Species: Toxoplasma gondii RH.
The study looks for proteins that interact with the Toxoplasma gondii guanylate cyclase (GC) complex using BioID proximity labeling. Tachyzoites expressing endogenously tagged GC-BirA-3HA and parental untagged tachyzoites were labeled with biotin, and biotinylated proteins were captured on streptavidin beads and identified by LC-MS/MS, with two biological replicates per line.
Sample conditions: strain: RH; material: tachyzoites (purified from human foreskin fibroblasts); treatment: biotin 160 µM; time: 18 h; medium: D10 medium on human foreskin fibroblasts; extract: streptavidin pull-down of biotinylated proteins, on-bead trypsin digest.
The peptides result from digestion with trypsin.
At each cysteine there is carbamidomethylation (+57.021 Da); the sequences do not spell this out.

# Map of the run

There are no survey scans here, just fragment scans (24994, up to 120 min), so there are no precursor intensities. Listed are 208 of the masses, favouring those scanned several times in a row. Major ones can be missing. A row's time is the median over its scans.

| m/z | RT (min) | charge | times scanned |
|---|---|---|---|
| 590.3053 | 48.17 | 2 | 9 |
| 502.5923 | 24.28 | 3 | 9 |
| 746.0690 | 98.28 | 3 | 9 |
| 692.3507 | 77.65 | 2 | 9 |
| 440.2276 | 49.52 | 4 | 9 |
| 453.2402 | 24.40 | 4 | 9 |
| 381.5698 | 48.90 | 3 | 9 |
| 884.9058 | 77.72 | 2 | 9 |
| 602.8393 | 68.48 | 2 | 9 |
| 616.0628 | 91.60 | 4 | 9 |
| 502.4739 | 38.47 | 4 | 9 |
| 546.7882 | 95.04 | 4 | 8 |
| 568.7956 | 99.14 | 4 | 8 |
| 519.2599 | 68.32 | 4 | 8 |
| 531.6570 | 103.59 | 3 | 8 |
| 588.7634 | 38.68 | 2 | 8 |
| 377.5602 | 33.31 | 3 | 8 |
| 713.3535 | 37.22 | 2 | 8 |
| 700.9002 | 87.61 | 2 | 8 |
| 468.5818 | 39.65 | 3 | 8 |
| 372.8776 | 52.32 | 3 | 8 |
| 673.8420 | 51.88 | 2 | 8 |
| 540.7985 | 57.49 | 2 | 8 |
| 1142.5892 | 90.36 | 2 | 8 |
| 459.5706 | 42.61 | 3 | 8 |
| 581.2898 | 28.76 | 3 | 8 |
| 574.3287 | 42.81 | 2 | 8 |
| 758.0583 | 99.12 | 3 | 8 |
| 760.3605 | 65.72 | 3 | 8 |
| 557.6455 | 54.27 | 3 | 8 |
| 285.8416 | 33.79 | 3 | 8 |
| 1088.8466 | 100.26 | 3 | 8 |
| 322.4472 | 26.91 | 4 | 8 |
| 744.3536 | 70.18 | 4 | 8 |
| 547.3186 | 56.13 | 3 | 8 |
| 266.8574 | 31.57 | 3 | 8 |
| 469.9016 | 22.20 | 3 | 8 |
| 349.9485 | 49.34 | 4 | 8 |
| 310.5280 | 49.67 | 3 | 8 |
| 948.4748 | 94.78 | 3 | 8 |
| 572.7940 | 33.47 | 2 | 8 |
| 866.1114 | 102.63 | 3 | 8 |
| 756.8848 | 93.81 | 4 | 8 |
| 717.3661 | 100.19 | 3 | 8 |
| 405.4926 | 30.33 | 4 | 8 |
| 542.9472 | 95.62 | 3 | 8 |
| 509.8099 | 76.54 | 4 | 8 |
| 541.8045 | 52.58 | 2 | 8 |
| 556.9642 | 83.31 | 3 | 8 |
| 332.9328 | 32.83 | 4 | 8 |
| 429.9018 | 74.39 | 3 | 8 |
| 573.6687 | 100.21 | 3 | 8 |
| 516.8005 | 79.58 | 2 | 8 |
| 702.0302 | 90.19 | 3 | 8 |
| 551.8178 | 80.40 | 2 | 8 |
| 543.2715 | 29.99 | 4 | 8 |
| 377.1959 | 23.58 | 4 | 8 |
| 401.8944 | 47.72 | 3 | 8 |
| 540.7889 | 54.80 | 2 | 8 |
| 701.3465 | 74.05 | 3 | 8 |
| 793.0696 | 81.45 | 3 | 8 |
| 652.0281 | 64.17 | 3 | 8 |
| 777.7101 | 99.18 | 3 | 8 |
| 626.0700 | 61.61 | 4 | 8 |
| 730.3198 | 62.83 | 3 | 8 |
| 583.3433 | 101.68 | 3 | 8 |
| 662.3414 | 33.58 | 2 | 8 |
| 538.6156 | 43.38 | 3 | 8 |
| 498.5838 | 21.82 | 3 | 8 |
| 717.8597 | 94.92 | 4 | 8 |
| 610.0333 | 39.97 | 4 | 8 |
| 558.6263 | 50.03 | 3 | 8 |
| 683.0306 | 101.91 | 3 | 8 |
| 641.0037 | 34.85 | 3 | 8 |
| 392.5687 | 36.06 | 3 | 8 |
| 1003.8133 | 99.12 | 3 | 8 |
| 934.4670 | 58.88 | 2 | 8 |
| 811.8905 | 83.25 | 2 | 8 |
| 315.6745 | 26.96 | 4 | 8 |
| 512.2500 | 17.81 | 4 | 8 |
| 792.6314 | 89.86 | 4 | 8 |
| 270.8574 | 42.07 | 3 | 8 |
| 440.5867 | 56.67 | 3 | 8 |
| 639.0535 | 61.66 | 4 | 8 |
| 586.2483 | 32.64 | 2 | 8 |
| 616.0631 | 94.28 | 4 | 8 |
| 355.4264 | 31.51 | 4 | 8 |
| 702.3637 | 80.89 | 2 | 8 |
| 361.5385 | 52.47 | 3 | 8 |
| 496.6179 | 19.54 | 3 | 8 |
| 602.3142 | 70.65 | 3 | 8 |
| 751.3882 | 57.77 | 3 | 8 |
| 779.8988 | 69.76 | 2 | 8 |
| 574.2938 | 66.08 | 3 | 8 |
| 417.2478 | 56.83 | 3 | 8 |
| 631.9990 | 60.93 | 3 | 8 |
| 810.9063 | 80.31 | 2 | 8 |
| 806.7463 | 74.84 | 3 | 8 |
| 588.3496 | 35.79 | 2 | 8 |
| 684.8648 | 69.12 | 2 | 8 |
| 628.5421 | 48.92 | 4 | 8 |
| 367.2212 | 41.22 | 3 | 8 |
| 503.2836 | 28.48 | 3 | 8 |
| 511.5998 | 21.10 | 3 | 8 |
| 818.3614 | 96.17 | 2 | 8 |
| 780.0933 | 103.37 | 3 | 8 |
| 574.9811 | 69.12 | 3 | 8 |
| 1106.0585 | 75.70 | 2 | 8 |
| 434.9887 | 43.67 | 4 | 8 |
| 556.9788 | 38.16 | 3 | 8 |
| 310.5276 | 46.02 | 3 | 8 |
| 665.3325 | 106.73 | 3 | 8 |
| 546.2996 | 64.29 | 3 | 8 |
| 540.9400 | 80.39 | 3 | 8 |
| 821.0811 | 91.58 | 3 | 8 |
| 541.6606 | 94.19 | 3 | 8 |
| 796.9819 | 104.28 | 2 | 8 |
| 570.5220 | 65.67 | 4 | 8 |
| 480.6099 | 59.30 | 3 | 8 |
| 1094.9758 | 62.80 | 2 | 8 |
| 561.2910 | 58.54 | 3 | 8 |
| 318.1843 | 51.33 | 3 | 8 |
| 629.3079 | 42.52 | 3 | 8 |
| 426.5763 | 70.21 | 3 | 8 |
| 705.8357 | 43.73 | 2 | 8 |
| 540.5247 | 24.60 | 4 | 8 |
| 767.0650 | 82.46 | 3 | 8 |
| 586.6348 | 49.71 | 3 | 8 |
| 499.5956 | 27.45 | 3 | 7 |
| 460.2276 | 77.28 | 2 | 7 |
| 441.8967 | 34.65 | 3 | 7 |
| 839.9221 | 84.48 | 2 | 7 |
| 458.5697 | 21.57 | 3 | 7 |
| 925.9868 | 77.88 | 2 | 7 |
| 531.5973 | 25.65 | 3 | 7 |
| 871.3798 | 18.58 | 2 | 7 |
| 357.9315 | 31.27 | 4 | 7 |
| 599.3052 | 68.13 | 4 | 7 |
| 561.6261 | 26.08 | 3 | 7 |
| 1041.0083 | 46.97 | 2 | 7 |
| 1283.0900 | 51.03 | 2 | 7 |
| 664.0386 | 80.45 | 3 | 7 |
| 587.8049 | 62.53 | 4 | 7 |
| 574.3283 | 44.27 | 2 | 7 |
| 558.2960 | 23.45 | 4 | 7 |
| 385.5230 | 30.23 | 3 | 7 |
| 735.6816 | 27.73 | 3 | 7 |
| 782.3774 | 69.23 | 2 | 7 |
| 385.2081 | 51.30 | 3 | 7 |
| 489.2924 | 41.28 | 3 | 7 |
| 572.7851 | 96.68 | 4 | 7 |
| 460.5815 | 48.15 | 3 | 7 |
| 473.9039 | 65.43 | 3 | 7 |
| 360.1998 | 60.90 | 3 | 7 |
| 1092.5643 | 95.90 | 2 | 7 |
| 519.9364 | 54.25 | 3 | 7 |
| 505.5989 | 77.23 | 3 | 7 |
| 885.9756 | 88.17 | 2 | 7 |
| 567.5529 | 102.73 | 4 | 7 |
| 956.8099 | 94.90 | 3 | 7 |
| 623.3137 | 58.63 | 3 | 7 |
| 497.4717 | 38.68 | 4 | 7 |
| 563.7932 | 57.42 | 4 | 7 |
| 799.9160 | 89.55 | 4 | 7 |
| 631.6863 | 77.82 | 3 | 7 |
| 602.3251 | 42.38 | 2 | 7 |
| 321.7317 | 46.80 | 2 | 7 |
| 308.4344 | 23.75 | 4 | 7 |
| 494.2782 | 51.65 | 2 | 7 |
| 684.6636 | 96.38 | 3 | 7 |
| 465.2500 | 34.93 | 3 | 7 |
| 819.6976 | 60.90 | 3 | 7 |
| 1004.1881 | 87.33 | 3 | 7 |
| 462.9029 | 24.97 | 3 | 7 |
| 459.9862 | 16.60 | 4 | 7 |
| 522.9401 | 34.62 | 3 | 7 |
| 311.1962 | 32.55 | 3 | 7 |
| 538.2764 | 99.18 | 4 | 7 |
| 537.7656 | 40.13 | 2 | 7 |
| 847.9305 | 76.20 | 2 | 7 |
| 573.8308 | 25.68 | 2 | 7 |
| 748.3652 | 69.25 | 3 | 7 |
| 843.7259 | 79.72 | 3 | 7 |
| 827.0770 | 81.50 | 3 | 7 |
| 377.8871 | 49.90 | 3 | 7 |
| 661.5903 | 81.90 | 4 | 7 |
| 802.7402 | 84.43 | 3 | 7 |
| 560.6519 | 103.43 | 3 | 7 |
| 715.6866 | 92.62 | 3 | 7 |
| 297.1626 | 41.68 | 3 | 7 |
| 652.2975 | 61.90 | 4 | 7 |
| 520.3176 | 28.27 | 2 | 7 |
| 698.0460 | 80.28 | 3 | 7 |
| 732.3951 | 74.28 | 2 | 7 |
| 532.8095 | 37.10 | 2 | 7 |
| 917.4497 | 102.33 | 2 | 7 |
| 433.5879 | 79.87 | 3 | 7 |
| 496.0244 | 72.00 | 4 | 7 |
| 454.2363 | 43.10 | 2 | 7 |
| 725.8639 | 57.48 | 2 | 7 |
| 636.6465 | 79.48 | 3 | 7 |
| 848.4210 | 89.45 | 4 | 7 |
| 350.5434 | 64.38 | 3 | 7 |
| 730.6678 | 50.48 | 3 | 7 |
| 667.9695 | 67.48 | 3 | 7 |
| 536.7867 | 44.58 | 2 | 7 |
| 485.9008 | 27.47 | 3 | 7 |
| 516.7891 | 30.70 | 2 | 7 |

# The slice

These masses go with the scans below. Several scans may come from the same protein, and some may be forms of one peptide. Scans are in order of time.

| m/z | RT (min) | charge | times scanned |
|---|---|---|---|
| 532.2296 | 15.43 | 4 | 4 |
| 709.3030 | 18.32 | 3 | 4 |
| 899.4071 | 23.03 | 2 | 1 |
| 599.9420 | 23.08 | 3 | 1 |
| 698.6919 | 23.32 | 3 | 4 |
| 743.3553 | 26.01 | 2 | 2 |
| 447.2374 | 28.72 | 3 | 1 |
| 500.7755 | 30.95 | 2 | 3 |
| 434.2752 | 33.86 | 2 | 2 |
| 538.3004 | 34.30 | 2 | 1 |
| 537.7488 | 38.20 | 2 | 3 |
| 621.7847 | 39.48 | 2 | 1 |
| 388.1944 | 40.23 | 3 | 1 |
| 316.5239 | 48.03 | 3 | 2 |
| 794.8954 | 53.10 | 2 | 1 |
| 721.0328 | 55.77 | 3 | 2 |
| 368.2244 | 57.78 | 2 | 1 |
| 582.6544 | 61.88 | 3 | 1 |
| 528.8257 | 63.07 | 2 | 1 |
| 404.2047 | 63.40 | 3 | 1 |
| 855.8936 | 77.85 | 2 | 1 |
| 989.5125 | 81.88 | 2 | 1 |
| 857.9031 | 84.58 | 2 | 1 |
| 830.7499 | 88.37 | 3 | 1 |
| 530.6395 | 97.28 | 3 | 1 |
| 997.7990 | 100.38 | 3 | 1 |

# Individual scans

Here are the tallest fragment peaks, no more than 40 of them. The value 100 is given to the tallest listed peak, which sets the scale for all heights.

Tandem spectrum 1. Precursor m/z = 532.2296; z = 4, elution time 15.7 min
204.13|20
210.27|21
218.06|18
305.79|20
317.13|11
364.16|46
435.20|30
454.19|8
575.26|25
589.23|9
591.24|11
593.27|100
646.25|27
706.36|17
Ion assignments: y2 204.13 | b2 218.06 | b3 317.13 | y3 364.16 | y4 435.20 | b4 454.19 | y6-H2O 575.26 | b10++ 589.23 | b5 591.24 | y6 593.27 | b11++ 646.25 | y7 706.36
Suggested sequence: CGVHHYHGDNNELGTACGK, 0.99

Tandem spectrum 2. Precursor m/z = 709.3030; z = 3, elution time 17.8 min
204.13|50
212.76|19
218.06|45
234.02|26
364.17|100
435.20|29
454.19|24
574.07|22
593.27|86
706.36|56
The same neutral mass as scan 1, at another charge, but 2 min later. The peaks in common include scan 1's b2, b4, y2, y3, y4, y6 and y7.
Ion assignments: y2 204.13 | b2 218.06 | y3 364.17 | y4 435.20 | b4 454.19 | y6 593.27 | y7 706.36
Suggested sequence: CGVHHYHGDNNELGTACGK, 0.90

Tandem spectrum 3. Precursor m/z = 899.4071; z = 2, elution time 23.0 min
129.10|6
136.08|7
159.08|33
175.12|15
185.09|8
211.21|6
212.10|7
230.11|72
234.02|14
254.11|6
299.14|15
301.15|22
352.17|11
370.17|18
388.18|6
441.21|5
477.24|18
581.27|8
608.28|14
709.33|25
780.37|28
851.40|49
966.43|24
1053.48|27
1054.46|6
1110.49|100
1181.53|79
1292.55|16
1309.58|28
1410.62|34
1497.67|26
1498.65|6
Ion assignments: b2 159.08 | y1 175.12 | b3-H2O 212.10 | b3 230.11 | b4 301.15 | b5-H2O 370.17 | b5 388.18 | y4 477.24 | y5 608.28 | y6 709.33 | y7 780.37 | y8 851.40 | y9 966.43 | y10 1053.48 | y11 1110.49 | y12 1181.53 | y13-NH3 1292.55 | y13 1309.58 | y14 1410.62 | y15 1497.67
Suggested sequence: TGAASTQAGSDAATMNSTR, 0.99

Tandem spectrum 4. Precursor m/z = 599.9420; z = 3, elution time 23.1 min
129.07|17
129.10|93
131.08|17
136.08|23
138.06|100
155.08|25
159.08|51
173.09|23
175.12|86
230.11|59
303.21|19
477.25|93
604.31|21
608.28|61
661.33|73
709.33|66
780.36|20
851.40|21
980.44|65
The same neutral mass as scan 3, at another charge and at about the same time. Shared peaks include scan 3's b2, b3, y1, y4, y5, y6, y7 and y8.
Ion assignments: int. GA 129.07 | a2 131.08 | int. AT-H2O 155.08 | b2 159.08 | int. AT 173.09 | y1 175.12 | b3 230.11 | y4 477.25 | y5 608.28 | y6 709.33 | y7 780.36 | y8 851.40
Suggested sequence: TGAASTQAGSDAATMNSTR, 0.90

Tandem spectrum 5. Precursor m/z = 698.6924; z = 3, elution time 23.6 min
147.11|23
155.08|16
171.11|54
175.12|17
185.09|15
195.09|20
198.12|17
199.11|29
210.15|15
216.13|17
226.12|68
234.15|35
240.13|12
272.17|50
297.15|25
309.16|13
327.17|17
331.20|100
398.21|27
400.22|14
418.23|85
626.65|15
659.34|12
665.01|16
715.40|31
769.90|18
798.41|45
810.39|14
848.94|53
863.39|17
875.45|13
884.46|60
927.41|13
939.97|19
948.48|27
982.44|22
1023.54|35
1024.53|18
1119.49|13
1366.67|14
Ion assignments: y1 147.11 | a2 171.11 | int. SP 185.09 | int. PQ-CO 198.12 | b2 199.11 | y2-H2O 216.13 | int. PQ 226.12 | y2 234.15 | int. PQA 297.15 | b3-H2O 309.16 | b3 327.17 | y3 331.20 | b4 398.21 | y4-H2O 400.22 | y4 418.23 | y20+++ 665.01 | y7 715.40 | y15++ 769.90 | y16++ 798.41 | b9-H2O 810.39 | y17++ 848.94 | y18-H2O++ 875.45 | y18++ 884.46 | y19-NH3++ 939.97 | y19++ 948.48 | y10 1023.54
Suggested sequence: TPQATGGQSSRPPNPTVSPSK, 0.99

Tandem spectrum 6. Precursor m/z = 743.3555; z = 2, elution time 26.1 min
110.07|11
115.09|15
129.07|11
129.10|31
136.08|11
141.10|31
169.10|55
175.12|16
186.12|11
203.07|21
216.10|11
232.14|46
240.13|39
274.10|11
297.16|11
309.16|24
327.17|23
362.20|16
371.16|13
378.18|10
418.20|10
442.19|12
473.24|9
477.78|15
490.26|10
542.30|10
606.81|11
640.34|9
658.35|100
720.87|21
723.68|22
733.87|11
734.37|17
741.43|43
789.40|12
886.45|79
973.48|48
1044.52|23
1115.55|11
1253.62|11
Ion assignments: y1-H2O 129.10 | int. AP-CO 141.10 | int. AP 169.10 | y2-H2O 186.12 | b2 203.07 | int. GTG 216.10 | int. APA 240.13 | b3 274.10 | int. PAQ 297.16 | int. PAAS 327.17 | y4 362.20 | b4 371.16 | b5 442.19 | y5-NH3 473.24 | y5 490.26 | y13++ 606.81 | y7-H2O 640.34 | y7 658.35 | y8 789.40 | y9 886.45 | y10 973.48 | y11 1044.52 | y12 1115.55
Suggested sequence: SDAPAASPMPAQGTGK, 0.99

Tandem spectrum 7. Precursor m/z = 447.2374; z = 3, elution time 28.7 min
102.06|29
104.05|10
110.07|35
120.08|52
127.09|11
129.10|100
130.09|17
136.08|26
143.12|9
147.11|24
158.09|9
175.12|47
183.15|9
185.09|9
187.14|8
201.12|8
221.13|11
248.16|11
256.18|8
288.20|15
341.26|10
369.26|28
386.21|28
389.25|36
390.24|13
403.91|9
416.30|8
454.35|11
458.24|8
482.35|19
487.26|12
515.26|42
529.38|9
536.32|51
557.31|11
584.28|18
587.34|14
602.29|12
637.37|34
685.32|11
Ion assignments: imm. E 102.06 | imm. F 120.08 | y1-NH3 158.09 | y1 175.12 | y2 288.20 | b4 386.21 | y3 389.25 | a5 487.26 | b5 515.26 | y4 536.32 | b6-H2O 584.28 | b6 602.29 | y5 637.37 | b7-H2O 685.32
Suggested sequence: RATGESTTFTIR, 0.99

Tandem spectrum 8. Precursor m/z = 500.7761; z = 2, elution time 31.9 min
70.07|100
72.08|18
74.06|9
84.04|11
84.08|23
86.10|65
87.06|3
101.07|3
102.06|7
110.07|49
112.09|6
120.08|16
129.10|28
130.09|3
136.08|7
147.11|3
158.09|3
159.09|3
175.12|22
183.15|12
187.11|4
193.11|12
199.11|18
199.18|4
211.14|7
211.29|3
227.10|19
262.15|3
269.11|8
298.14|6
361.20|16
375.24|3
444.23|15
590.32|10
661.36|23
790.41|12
Ion assignments: imm. P 70.07 | imm. E-H2O 84.04 | imm. L/I 86.10 | imm. Q 101.07 | imm. E 102.06 | imm. R-NH3 112.09 | y1-NH3 158.09 | y1 175.12 | a2 183.15 | int. PE-CO 199.11 | b2 211.14 | int. PE 227.10 | y2 262.15 | int. PEA 298.14 | y3 375.24 | y8++ 444.23 | y5 590.32 | y6 661.36 | y7 790.41
Suggested sequence: LPEASQLSR, 0.99

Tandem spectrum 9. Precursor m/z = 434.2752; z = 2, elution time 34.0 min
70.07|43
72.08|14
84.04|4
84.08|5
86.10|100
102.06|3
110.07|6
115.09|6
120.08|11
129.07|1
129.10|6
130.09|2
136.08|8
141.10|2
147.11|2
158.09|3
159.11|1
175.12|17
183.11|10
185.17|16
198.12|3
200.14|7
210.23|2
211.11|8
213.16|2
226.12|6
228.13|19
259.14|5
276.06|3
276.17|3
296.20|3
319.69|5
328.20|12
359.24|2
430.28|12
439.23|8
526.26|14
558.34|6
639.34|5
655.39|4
Ion assignments: imm. P 70.07 | imm. V 72.08 | imm. Q-NH3 84.04 | imm. L/I 86.10 | y1-NH3 158.09 | y1 175.12 | a2 185.17 | int. PQ-CO 198.12 | b2 213.16 | int. PQ 226.12 | y6-NH3++ 319.69 | y6++ 328.20 | y3 359.24 | y4 430.28 | y5 558.34 | y6 655.39
Suggested sequence: LVPQAALR, 0.99

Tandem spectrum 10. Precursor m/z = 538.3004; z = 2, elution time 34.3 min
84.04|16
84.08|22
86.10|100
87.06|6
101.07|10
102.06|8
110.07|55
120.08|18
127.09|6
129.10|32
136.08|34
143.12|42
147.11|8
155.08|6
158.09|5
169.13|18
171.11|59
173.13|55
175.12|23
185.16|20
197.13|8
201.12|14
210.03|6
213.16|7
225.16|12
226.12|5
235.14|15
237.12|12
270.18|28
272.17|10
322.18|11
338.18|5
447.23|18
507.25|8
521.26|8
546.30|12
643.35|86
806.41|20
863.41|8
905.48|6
Ion assignments: imm. Y 136.08 | a2 143.12 | y1-NH3 158.09 | int. PV-CO 169.13 | b2 171.11 | y1 175.12 | int. PV 197.13 | b3 270.18 | y7++ 322.18 | y5 447.23 | y6 546.30 | y7 643.35 | y8 806.41 | y9 905.48
Suggested sequence: AVVYPVSAGGR, 0.99

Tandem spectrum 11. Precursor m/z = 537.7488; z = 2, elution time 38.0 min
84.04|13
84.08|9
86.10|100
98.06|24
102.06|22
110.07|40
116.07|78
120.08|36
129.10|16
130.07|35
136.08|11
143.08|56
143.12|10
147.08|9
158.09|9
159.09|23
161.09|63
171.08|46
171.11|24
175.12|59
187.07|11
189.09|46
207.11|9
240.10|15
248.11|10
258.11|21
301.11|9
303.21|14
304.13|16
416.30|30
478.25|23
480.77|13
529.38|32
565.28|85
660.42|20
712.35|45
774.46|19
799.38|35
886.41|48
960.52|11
Ion assignments: nothing assigned
Suggested sequence: no peptide assigned

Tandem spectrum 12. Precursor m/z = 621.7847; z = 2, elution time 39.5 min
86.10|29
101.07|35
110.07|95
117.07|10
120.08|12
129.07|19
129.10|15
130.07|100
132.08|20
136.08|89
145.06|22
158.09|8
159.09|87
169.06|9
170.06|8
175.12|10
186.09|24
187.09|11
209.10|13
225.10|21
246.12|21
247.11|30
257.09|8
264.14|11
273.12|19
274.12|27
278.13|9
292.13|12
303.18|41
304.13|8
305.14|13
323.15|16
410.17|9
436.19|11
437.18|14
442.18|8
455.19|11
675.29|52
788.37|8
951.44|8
Ion assignments: imm. L/I 86.10 | a1 101.07 | imm. Y 136.08 | y1-NH3 158.09 | y1 175.12 | a2 264.14 | b2-H2O 274.12 | b2 292.13 | y2 303.18 | b3-H2O 437.18 | b3 455.19 | y5 675.29 | y6 788.37 | y7 951.44
Suggested sequence: QYYIPCDQR, 0.99

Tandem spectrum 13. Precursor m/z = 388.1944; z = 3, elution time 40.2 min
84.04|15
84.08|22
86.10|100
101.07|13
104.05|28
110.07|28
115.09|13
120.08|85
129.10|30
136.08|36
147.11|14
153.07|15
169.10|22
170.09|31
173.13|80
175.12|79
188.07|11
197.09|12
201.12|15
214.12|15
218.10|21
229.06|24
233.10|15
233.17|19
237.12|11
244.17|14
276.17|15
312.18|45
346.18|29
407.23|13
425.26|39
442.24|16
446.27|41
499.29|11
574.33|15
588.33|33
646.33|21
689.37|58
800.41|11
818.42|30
Ion assignments: imm. E-H2O 84.04 | imm. L/I 86.10 | imm. M 104.05 | imm. H 110.07 | imm. Y 136.08 | y1 175.12 | b2-NH3 197.09 | b2 214.12 | y2 312.18 | y3 425.26 | y4 588.33 | y5 689.37 | y6-H2O 800.41 | y6 818.42
Suggested sequence: VNMETYIHR, 0.99

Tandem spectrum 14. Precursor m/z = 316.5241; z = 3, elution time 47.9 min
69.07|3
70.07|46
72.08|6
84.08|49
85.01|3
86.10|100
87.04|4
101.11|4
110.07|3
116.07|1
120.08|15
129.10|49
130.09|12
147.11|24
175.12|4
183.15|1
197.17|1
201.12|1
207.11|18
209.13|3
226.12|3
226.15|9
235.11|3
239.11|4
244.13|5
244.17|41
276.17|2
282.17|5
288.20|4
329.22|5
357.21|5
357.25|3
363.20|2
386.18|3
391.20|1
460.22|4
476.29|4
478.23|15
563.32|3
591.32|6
Ion assignments: imm. P 70.07 | imm. K-NH3 84.08 | imm. L/I 86.10 | imm. K 101.11 | imm. F 120.08 | y1-H2O 129.10 | y1-NH3 130.09 | y1 147.11 | a2 207.11 | y2-H2O 226.15 | b2 235.11 | int. KD 244.13 | y2 244.17 | int. FK 276.17 | y3 357.25 | b3 363.20 | int. FKD 391.20 | b4-H2O 460.22 | b4 478.23 | a5 563.32 | b5 591.32
Suggested sequence: SFKDILPK, 0.99

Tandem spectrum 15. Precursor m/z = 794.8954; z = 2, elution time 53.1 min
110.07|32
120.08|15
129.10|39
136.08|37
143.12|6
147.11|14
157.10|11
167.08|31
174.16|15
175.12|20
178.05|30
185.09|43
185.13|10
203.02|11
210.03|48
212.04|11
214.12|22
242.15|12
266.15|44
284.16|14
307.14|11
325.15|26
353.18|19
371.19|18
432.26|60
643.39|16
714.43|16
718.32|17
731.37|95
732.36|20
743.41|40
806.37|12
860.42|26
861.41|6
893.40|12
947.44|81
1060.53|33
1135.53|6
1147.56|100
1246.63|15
Ion assignments: int. SP-CO 157.10 | int. SP-H2O 167.08 | y1 175.12 | int. SP 185.09 | int. PSV-H2O 266.15 | int. PSV 284.16 | b4-H2O 325.15 | int. SPSV 371.19 | y4 432.26 | y7 731.37 | y8 860.42 | y9 947.44 | y10 1060.53 | y11 1147.56 | y12 1246.63
Suggested sequence: ASPSVSLSEPSDGLSR, 0.99

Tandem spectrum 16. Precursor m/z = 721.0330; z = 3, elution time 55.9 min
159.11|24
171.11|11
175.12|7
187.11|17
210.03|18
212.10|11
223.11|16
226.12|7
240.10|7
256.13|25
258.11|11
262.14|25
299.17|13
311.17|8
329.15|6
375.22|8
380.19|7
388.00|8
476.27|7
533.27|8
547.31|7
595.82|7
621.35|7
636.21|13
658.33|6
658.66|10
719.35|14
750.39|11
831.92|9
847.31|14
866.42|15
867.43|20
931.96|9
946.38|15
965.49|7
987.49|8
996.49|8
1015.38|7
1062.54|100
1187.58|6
Ion assignments: b2 171.11 | y2 262.14 | b3 299.17 | int. QEA 329.15 | y3 375.22 | y4 476.27 | y5 547.31 | y11++ 621.35 | y13++ 750.39 | y14++ 831.92 | y15++ 867.43 | y16++ 931.96
Suggested sequence: AVQEAYEEARPLQEATIDK, 0.99

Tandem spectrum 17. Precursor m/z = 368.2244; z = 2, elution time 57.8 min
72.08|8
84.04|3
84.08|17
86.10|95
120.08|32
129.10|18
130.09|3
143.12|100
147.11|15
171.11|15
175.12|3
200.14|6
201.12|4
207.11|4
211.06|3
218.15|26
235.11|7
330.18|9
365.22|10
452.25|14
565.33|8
Ion assignments: imm. K-NH3 84.08 | imm. L/I 86.10 | imm. F 120.08 | y1-H2O 129.10 | y1-NH3 130.09 | a2 143.12 | y1 147.11 | b2 171.11 | y2-H2O 200.14 | y2-NH3 201.12 | int. SF-CO 207.11 | y2 218.15 | int. SF 235.11 | y3 365.22 | y4 452.25 | y5 565.33
Suggested sequence: GLLSFAK, 0.95

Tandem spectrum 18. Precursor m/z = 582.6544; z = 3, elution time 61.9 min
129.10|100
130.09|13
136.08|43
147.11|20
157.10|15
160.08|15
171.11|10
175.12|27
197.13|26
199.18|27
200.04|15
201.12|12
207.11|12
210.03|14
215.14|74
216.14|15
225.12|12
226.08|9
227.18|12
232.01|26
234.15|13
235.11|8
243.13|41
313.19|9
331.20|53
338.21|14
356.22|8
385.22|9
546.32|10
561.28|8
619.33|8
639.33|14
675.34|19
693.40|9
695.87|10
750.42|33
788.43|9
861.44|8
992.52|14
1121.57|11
Ion assignments: y1-H2O 129.10 | y1-NH3 130.09 | y1 147.11 | y3-H2O++ 157.10 | int. LG 171.11 | int. LL-CO 199.18 | int. FS-CO 207.11 | a2 215.14 | y2-H2O 216.14 | b2-H2O 225.12 | int. LL 227.18 | y2 234.15 | int. FS 235.11 | b2 243.13 | y3-H2O 313.19 | y3 331.20 | b3-H2O 338.21 | b3 356.22 | y5 546.32 | y10++ 561.28 | y12++ 639.33 | y6 693.40 | y13++ 695.87 | y7 750.42 | y8-NH3 861.44 | y9 992.52 | y10 1121.57
Suggested sequence: ELLLGVENQGFSKPSK, 0.99

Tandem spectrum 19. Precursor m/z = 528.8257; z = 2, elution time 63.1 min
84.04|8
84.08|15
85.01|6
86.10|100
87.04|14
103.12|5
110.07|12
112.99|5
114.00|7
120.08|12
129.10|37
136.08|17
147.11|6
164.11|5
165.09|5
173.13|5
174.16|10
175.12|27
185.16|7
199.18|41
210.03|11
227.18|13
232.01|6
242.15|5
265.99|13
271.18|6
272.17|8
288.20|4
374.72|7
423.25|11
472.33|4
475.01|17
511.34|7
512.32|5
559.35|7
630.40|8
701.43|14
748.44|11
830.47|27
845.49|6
Ion assignments: imm. E-H2O 84.04 | imm. L/I 86.10 | y1 175.12 | a2 199.18 | b2 227.18 | y2-NH3 271.18 | y2 288.20 | y4 472.33 | y5 559.35 | y6 630.40 | y7 701.43 | y8 830.47
Suggested sequence: LIEAASIALR, 0.99

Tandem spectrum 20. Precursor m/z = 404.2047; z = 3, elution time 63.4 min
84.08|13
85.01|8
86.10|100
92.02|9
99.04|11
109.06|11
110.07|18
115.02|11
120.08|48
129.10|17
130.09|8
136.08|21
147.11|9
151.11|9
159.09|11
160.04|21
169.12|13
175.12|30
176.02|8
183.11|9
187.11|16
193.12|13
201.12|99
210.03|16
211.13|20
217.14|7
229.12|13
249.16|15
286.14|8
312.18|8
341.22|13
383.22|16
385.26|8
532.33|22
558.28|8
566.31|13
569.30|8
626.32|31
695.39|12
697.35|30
Ion assignments: imm. L/I 86.10 | imm. H 110.07 | imm. W 159.09 | y1 175.12 | a2 201.12 | b2 229.12 | int. ADV 286.14 | y2 312.18 | y3 383.22 | y4 569.30 | y5 626.32 | y6 697.35
Suggested sequence: DLADVAGWAHR, 0.99

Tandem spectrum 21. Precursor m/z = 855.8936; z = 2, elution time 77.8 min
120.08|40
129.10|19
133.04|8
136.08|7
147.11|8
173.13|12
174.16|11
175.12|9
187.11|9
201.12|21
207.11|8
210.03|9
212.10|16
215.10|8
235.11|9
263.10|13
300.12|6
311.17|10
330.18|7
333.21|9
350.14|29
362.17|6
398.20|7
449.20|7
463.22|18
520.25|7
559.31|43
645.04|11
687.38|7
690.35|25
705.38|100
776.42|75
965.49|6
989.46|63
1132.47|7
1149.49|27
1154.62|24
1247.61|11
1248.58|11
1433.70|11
Ion assignments: imm. F 120.08 | y1-H2O 129.10 | imm. C(cam) 133.04 | y1 147.11 | a2 173.13 | b2 201.12 | int. PSD 300.12 | b3-H2O 330.18 | y3 333.21 | int. SFD 350.14 | int. FDV 362.17 | int. SFDV 449.20 | b4 463.22 | y5 559.31 | y6 690.35 | y9 989.46 | y10-NH3 1132.47 | y10 1149.49
Suggested sequence: LSFDVCPSDMPESVK, 0.99

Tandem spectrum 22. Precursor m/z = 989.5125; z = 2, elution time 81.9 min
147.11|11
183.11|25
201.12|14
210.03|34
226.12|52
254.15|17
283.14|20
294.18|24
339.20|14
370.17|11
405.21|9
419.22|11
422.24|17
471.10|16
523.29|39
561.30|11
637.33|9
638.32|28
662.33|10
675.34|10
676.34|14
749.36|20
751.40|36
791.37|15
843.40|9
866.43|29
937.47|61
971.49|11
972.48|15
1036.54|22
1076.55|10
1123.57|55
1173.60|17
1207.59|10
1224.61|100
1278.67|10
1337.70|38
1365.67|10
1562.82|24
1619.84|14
Ion assignments: y1 147.11 | b2-H2O 183.11 | b2 201.12 | int. PQ 226.12 | b3-H2O 254.15 | int. GPQ 283.14 | y2 294.18 | int. PQL 339.20 | int. SGPQ 370.17 | y3-NH3 405.21 | y3 422.24 | y4 523.29 | y5 638.32 | y6 751.40 | y7 866.43 | y8 937.47 | y9 1036.54 | y10 1123.57 | y11-NH3 1207.59 | y11 1224.61 | y12 1337.70 | y14 1562.82 | y15 1619.84
Suggested sequence: VTASGPQLTSVADLDTQFK, 0.99

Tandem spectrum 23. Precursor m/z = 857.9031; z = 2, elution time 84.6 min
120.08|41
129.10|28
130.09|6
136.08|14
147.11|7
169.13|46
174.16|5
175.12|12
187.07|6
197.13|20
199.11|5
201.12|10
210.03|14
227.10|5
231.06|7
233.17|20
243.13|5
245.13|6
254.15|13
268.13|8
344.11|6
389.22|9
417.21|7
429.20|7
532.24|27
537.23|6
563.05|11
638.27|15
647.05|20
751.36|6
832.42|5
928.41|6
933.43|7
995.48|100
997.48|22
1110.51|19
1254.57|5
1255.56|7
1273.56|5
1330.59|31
Ion assignments: imm. F 120.08 | imm. Y 136.08 | int. PV-CO 169.13 | y1 175.12 | int. PV 197.13 | int. PF 245.13 | int. PVG 254.15 | b3-H2O 268.13 | int. PVGY 417.21 | int. PVGYD 532.24 | y4 537.23 | y5 638.27 | y6 751.36 | y8 995.48 | y9 1110.51 | y10-H2O 1255.56 | y10 1273.56 | y11 1330.59
Suggested sequence: TSPVGYDPFITACMR, 0.99

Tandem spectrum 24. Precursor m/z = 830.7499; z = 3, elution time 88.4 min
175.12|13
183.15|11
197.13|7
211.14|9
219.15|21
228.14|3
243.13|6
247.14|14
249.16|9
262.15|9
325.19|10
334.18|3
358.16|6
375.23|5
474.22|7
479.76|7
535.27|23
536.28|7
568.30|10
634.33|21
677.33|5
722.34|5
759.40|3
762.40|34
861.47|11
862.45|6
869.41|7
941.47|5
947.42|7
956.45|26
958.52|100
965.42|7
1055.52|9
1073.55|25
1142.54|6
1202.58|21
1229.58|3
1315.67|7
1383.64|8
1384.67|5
Ion assignments: y1 175.12 | int. PL-CO 183.15 | int. PV 197.13 | int. PL 211.14 | a2 219.15 | int. VQ 228.14 | int. LE 243.13 | b2 247.14 | y2 262.15 | int. PVQ 325.19 | b3 334.18 | int. LED 358.16 | y3 375.23 | y8++ 479.76 | y4 535.27 | int. PLLED 568.30 | y5 634.33 | b7 677.33 | y6 762.40 | y7 861.47 | b10-H2O 947.42 | y8 958.52 | b10 965.42 | y9-H2O 1055.52 | y9 1073.55 | y10 1202.58 | y11 1315.67
Suggested sequence: FVSSANASNSPLLEDPVQVCLSR, 0.99
Probable co-eluting peptide: LYGPSSVSFADDFVR [z=2] - y6 722.34 | y7 869.41 | y8 956.45 | y10 1142.54 | y11 1229.58

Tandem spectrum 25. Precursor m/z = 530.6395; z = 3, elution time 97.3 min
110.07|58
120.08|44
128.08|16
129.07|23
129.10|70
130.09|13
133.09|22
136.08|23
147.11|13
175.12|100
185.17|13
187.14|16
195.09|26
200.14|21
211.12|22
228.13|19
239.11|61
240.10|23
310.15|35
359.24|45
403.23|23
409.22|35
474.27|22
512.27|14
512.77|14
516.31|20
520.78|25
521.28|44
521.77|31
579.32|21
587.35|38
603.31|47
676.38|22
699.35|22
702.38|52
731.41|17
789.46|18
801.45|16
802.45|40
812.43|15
Ion assignments: imm. H 110.07 | y1 175.12 | b3 310.15 | y3 403.23 | b4 409.22 | y4 516.31 | y5 587.35 | b7 676.38 | y6 702.38 | b8 789.46 | y7 801.45
Suggested sequence: ATHVPVALVDALLDR, 0.99

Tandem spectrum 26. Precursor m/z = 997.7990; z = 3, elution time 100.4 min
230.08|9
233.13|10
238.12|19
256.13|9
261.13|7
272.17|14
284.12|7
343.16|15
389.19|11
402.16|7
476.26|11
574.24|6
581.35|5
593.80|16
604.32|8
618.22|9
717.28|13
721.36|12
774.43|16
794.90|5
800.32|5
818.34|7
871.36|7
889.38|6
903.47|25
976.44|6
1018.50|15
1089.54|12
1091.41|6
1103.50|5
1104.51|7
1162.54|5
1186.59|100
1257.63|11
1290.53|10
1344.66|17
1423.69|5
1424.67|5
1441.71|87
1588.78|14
Ion assignments: b2 230.08 | int. PSA-H2O 238.12 | int. PSA 256.13 | y2 272.17 | int. PAD 284.12 | b3 343.16 | int. SDAQ 402.16 | y4 476.26 | y11++ 593.80 | y5 604.32 | b5 618.22 | b6 717.28 | y14++ 721.36 | y7 774.43 | y15++ 794.90 | b7-H2O 800.32 | b7 818.34 | b8-H2O 871.36 | b8 889.38 | y8 903.47 | y9 1018.50 | y10 1089.54 | y11 1186.59 | y12 1257.63 | b12 1290.53 | y13 1344.66 | y14-H2O 1423.69 | y14-NH3 1424.67 | y14 1441.71 | y15 1588.78
Suggested sequence: NDLCDVTASDAQIFPSAPADEGLQGFPR, 0.99

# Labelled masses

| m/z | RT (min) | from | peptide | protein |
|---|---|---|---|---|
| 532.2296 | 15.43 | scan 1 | CGVHHYHGDNNELGTACGK | 60S ribosomal protein L30, putative (B9PGL1) |
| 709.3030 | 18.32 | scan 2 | CGVHHYHGDNNELGTACGK | 60S ribosomal protein L30, putative (B9PGL1) |
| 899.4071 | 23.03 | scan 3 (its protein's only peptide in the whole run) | TGAASTQAGSDAATMNSTR | Splicing factor U2AF family SnRNP auxilary factor large subunit, RRM domain-containing protein (A0A125YLP2) (rests on one peptide) |
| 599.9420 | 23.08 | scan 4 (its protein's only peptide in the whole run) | TGAASTQAGSDAATMNSTR | Splicing factor U2AF family SnRNP auxilary factor large subunit, RRM domain-containing protein (A0A125YLP2) (rests on one peptide) |
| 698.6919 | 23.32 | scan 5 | TPQATGGQSSRPPNPTVSPSK | Rhoptry neck protein RON5 (A0A125YSX9) |
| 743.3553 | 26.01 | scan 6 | SDAPAASPMPAQGTGK | RNA helicase (B6KQ13) |
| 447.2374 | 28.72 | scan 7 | RATGESTTFTIR | Rhoptry neck protein RON5 (A0A125YSX9) |
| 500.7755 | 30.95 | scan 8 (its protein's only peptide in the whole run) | LPEASQLSR | Glyoxalase (V4YYU7) (rests on one peptide) |
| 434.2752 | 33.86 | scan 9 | LVPQAALR | cAMP-dependent protein kinase (A0A0F7UTN6) |
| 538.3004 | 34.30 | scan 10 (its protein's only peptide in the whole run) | AVVYPVSAGGR | SAG-related sequence SRS44 (B9QEX1) (rests on one peptide) |
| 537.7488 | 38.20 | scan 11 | unlabelled | - |
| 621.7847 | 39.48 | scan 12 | QYYIPCDQR | RNA helicase (B6KQ13) |
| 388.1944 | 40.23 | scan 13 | VNMETYIHR | RNA helicase (B6KQ13) |
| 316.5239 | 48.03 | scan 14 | SFKDILPK | Major surface antigen p30 (P13664) |
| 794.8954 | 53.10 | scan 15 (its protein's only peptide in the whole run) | ASPSVSLSEPSDGLSR | Uncharacterized protein (V4YPS5) (rests on one peptide) |
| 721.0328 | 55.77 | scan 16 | AVQEAYEEARPLQEATIDK | Rhoptry neck protein RON5 (A0A125YSX9) |
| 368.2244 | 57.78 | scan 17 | GLLSFAK | 40S ribosomal protein S21 (A0A125YS47) |
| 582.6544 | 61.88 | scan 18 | ELLLGVENQGFSKPSK | RNA helicase (B6KQ13) |
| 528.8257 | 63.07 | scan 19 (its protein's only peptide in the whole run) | LIEAASIALR | Leucine rich repeat containing protein (A0A0F7UPY4) (rests on one peptide) |
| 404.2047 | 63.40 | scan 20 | DLADVAGWAHR | S1/P1nuclease (B6KFB6) |
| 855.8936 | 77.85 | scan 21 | LSFDVCPSDMPESVK | cAMP-dependent protein kinase (A0A0F7UTN6) |
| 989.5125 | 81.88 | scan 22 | VTASGPQLTSVADLDTQFK | Rhoptry neck protein RON5 (A0A125YSX9) |
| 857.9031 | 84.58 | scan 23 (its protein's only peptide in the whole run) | TSPVGYDPFITACMR | Putative vacuolar protein sorting 16 (V4Z7C1) (rests on one peptide) |
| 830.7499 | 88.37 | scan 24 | FVSSANASNSPLLEDPVQVCLSR | Rhoptry neck protein RON5 (A0A125YSX9) |
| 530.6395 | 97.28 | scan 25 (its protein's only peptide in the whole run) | ATHVPVALVDALLDR | BOS complex subunit NCLN (A0A0F7UX60) (rests on one peptide) |
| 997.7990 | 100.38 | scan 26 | NDLCDVTASDAQIFPSAPADEGLQGFPR | Rhoptry neck protein RON5 (A0A125YSX9) |

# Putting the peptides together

- Scans 5, 7, 16, 22, 24 and 26: 6 peptides of Rhoptry neck protein RON5 (TGVEG_311470, A0A125YSX9). These scans cover residues 203-225, 276-296, 379-397, 607-634, 1238-1249 and 1676-1694 of its 1702 residues.
- Scans 6, 12, 13 and 18: 4 peptides of RNA helicase (BN1205_051370, B6KQ13). These scans cover residues 134-149, 232-247, 359-367 and 539-547 of its 602 residues.
- Scans 9 and 21: 2 peptides of cAMP-dependent protein kinase (BN1205_058750, A0A0F7UTN6). These scans cover residues 631-645 and 660-667 of its 690 residues.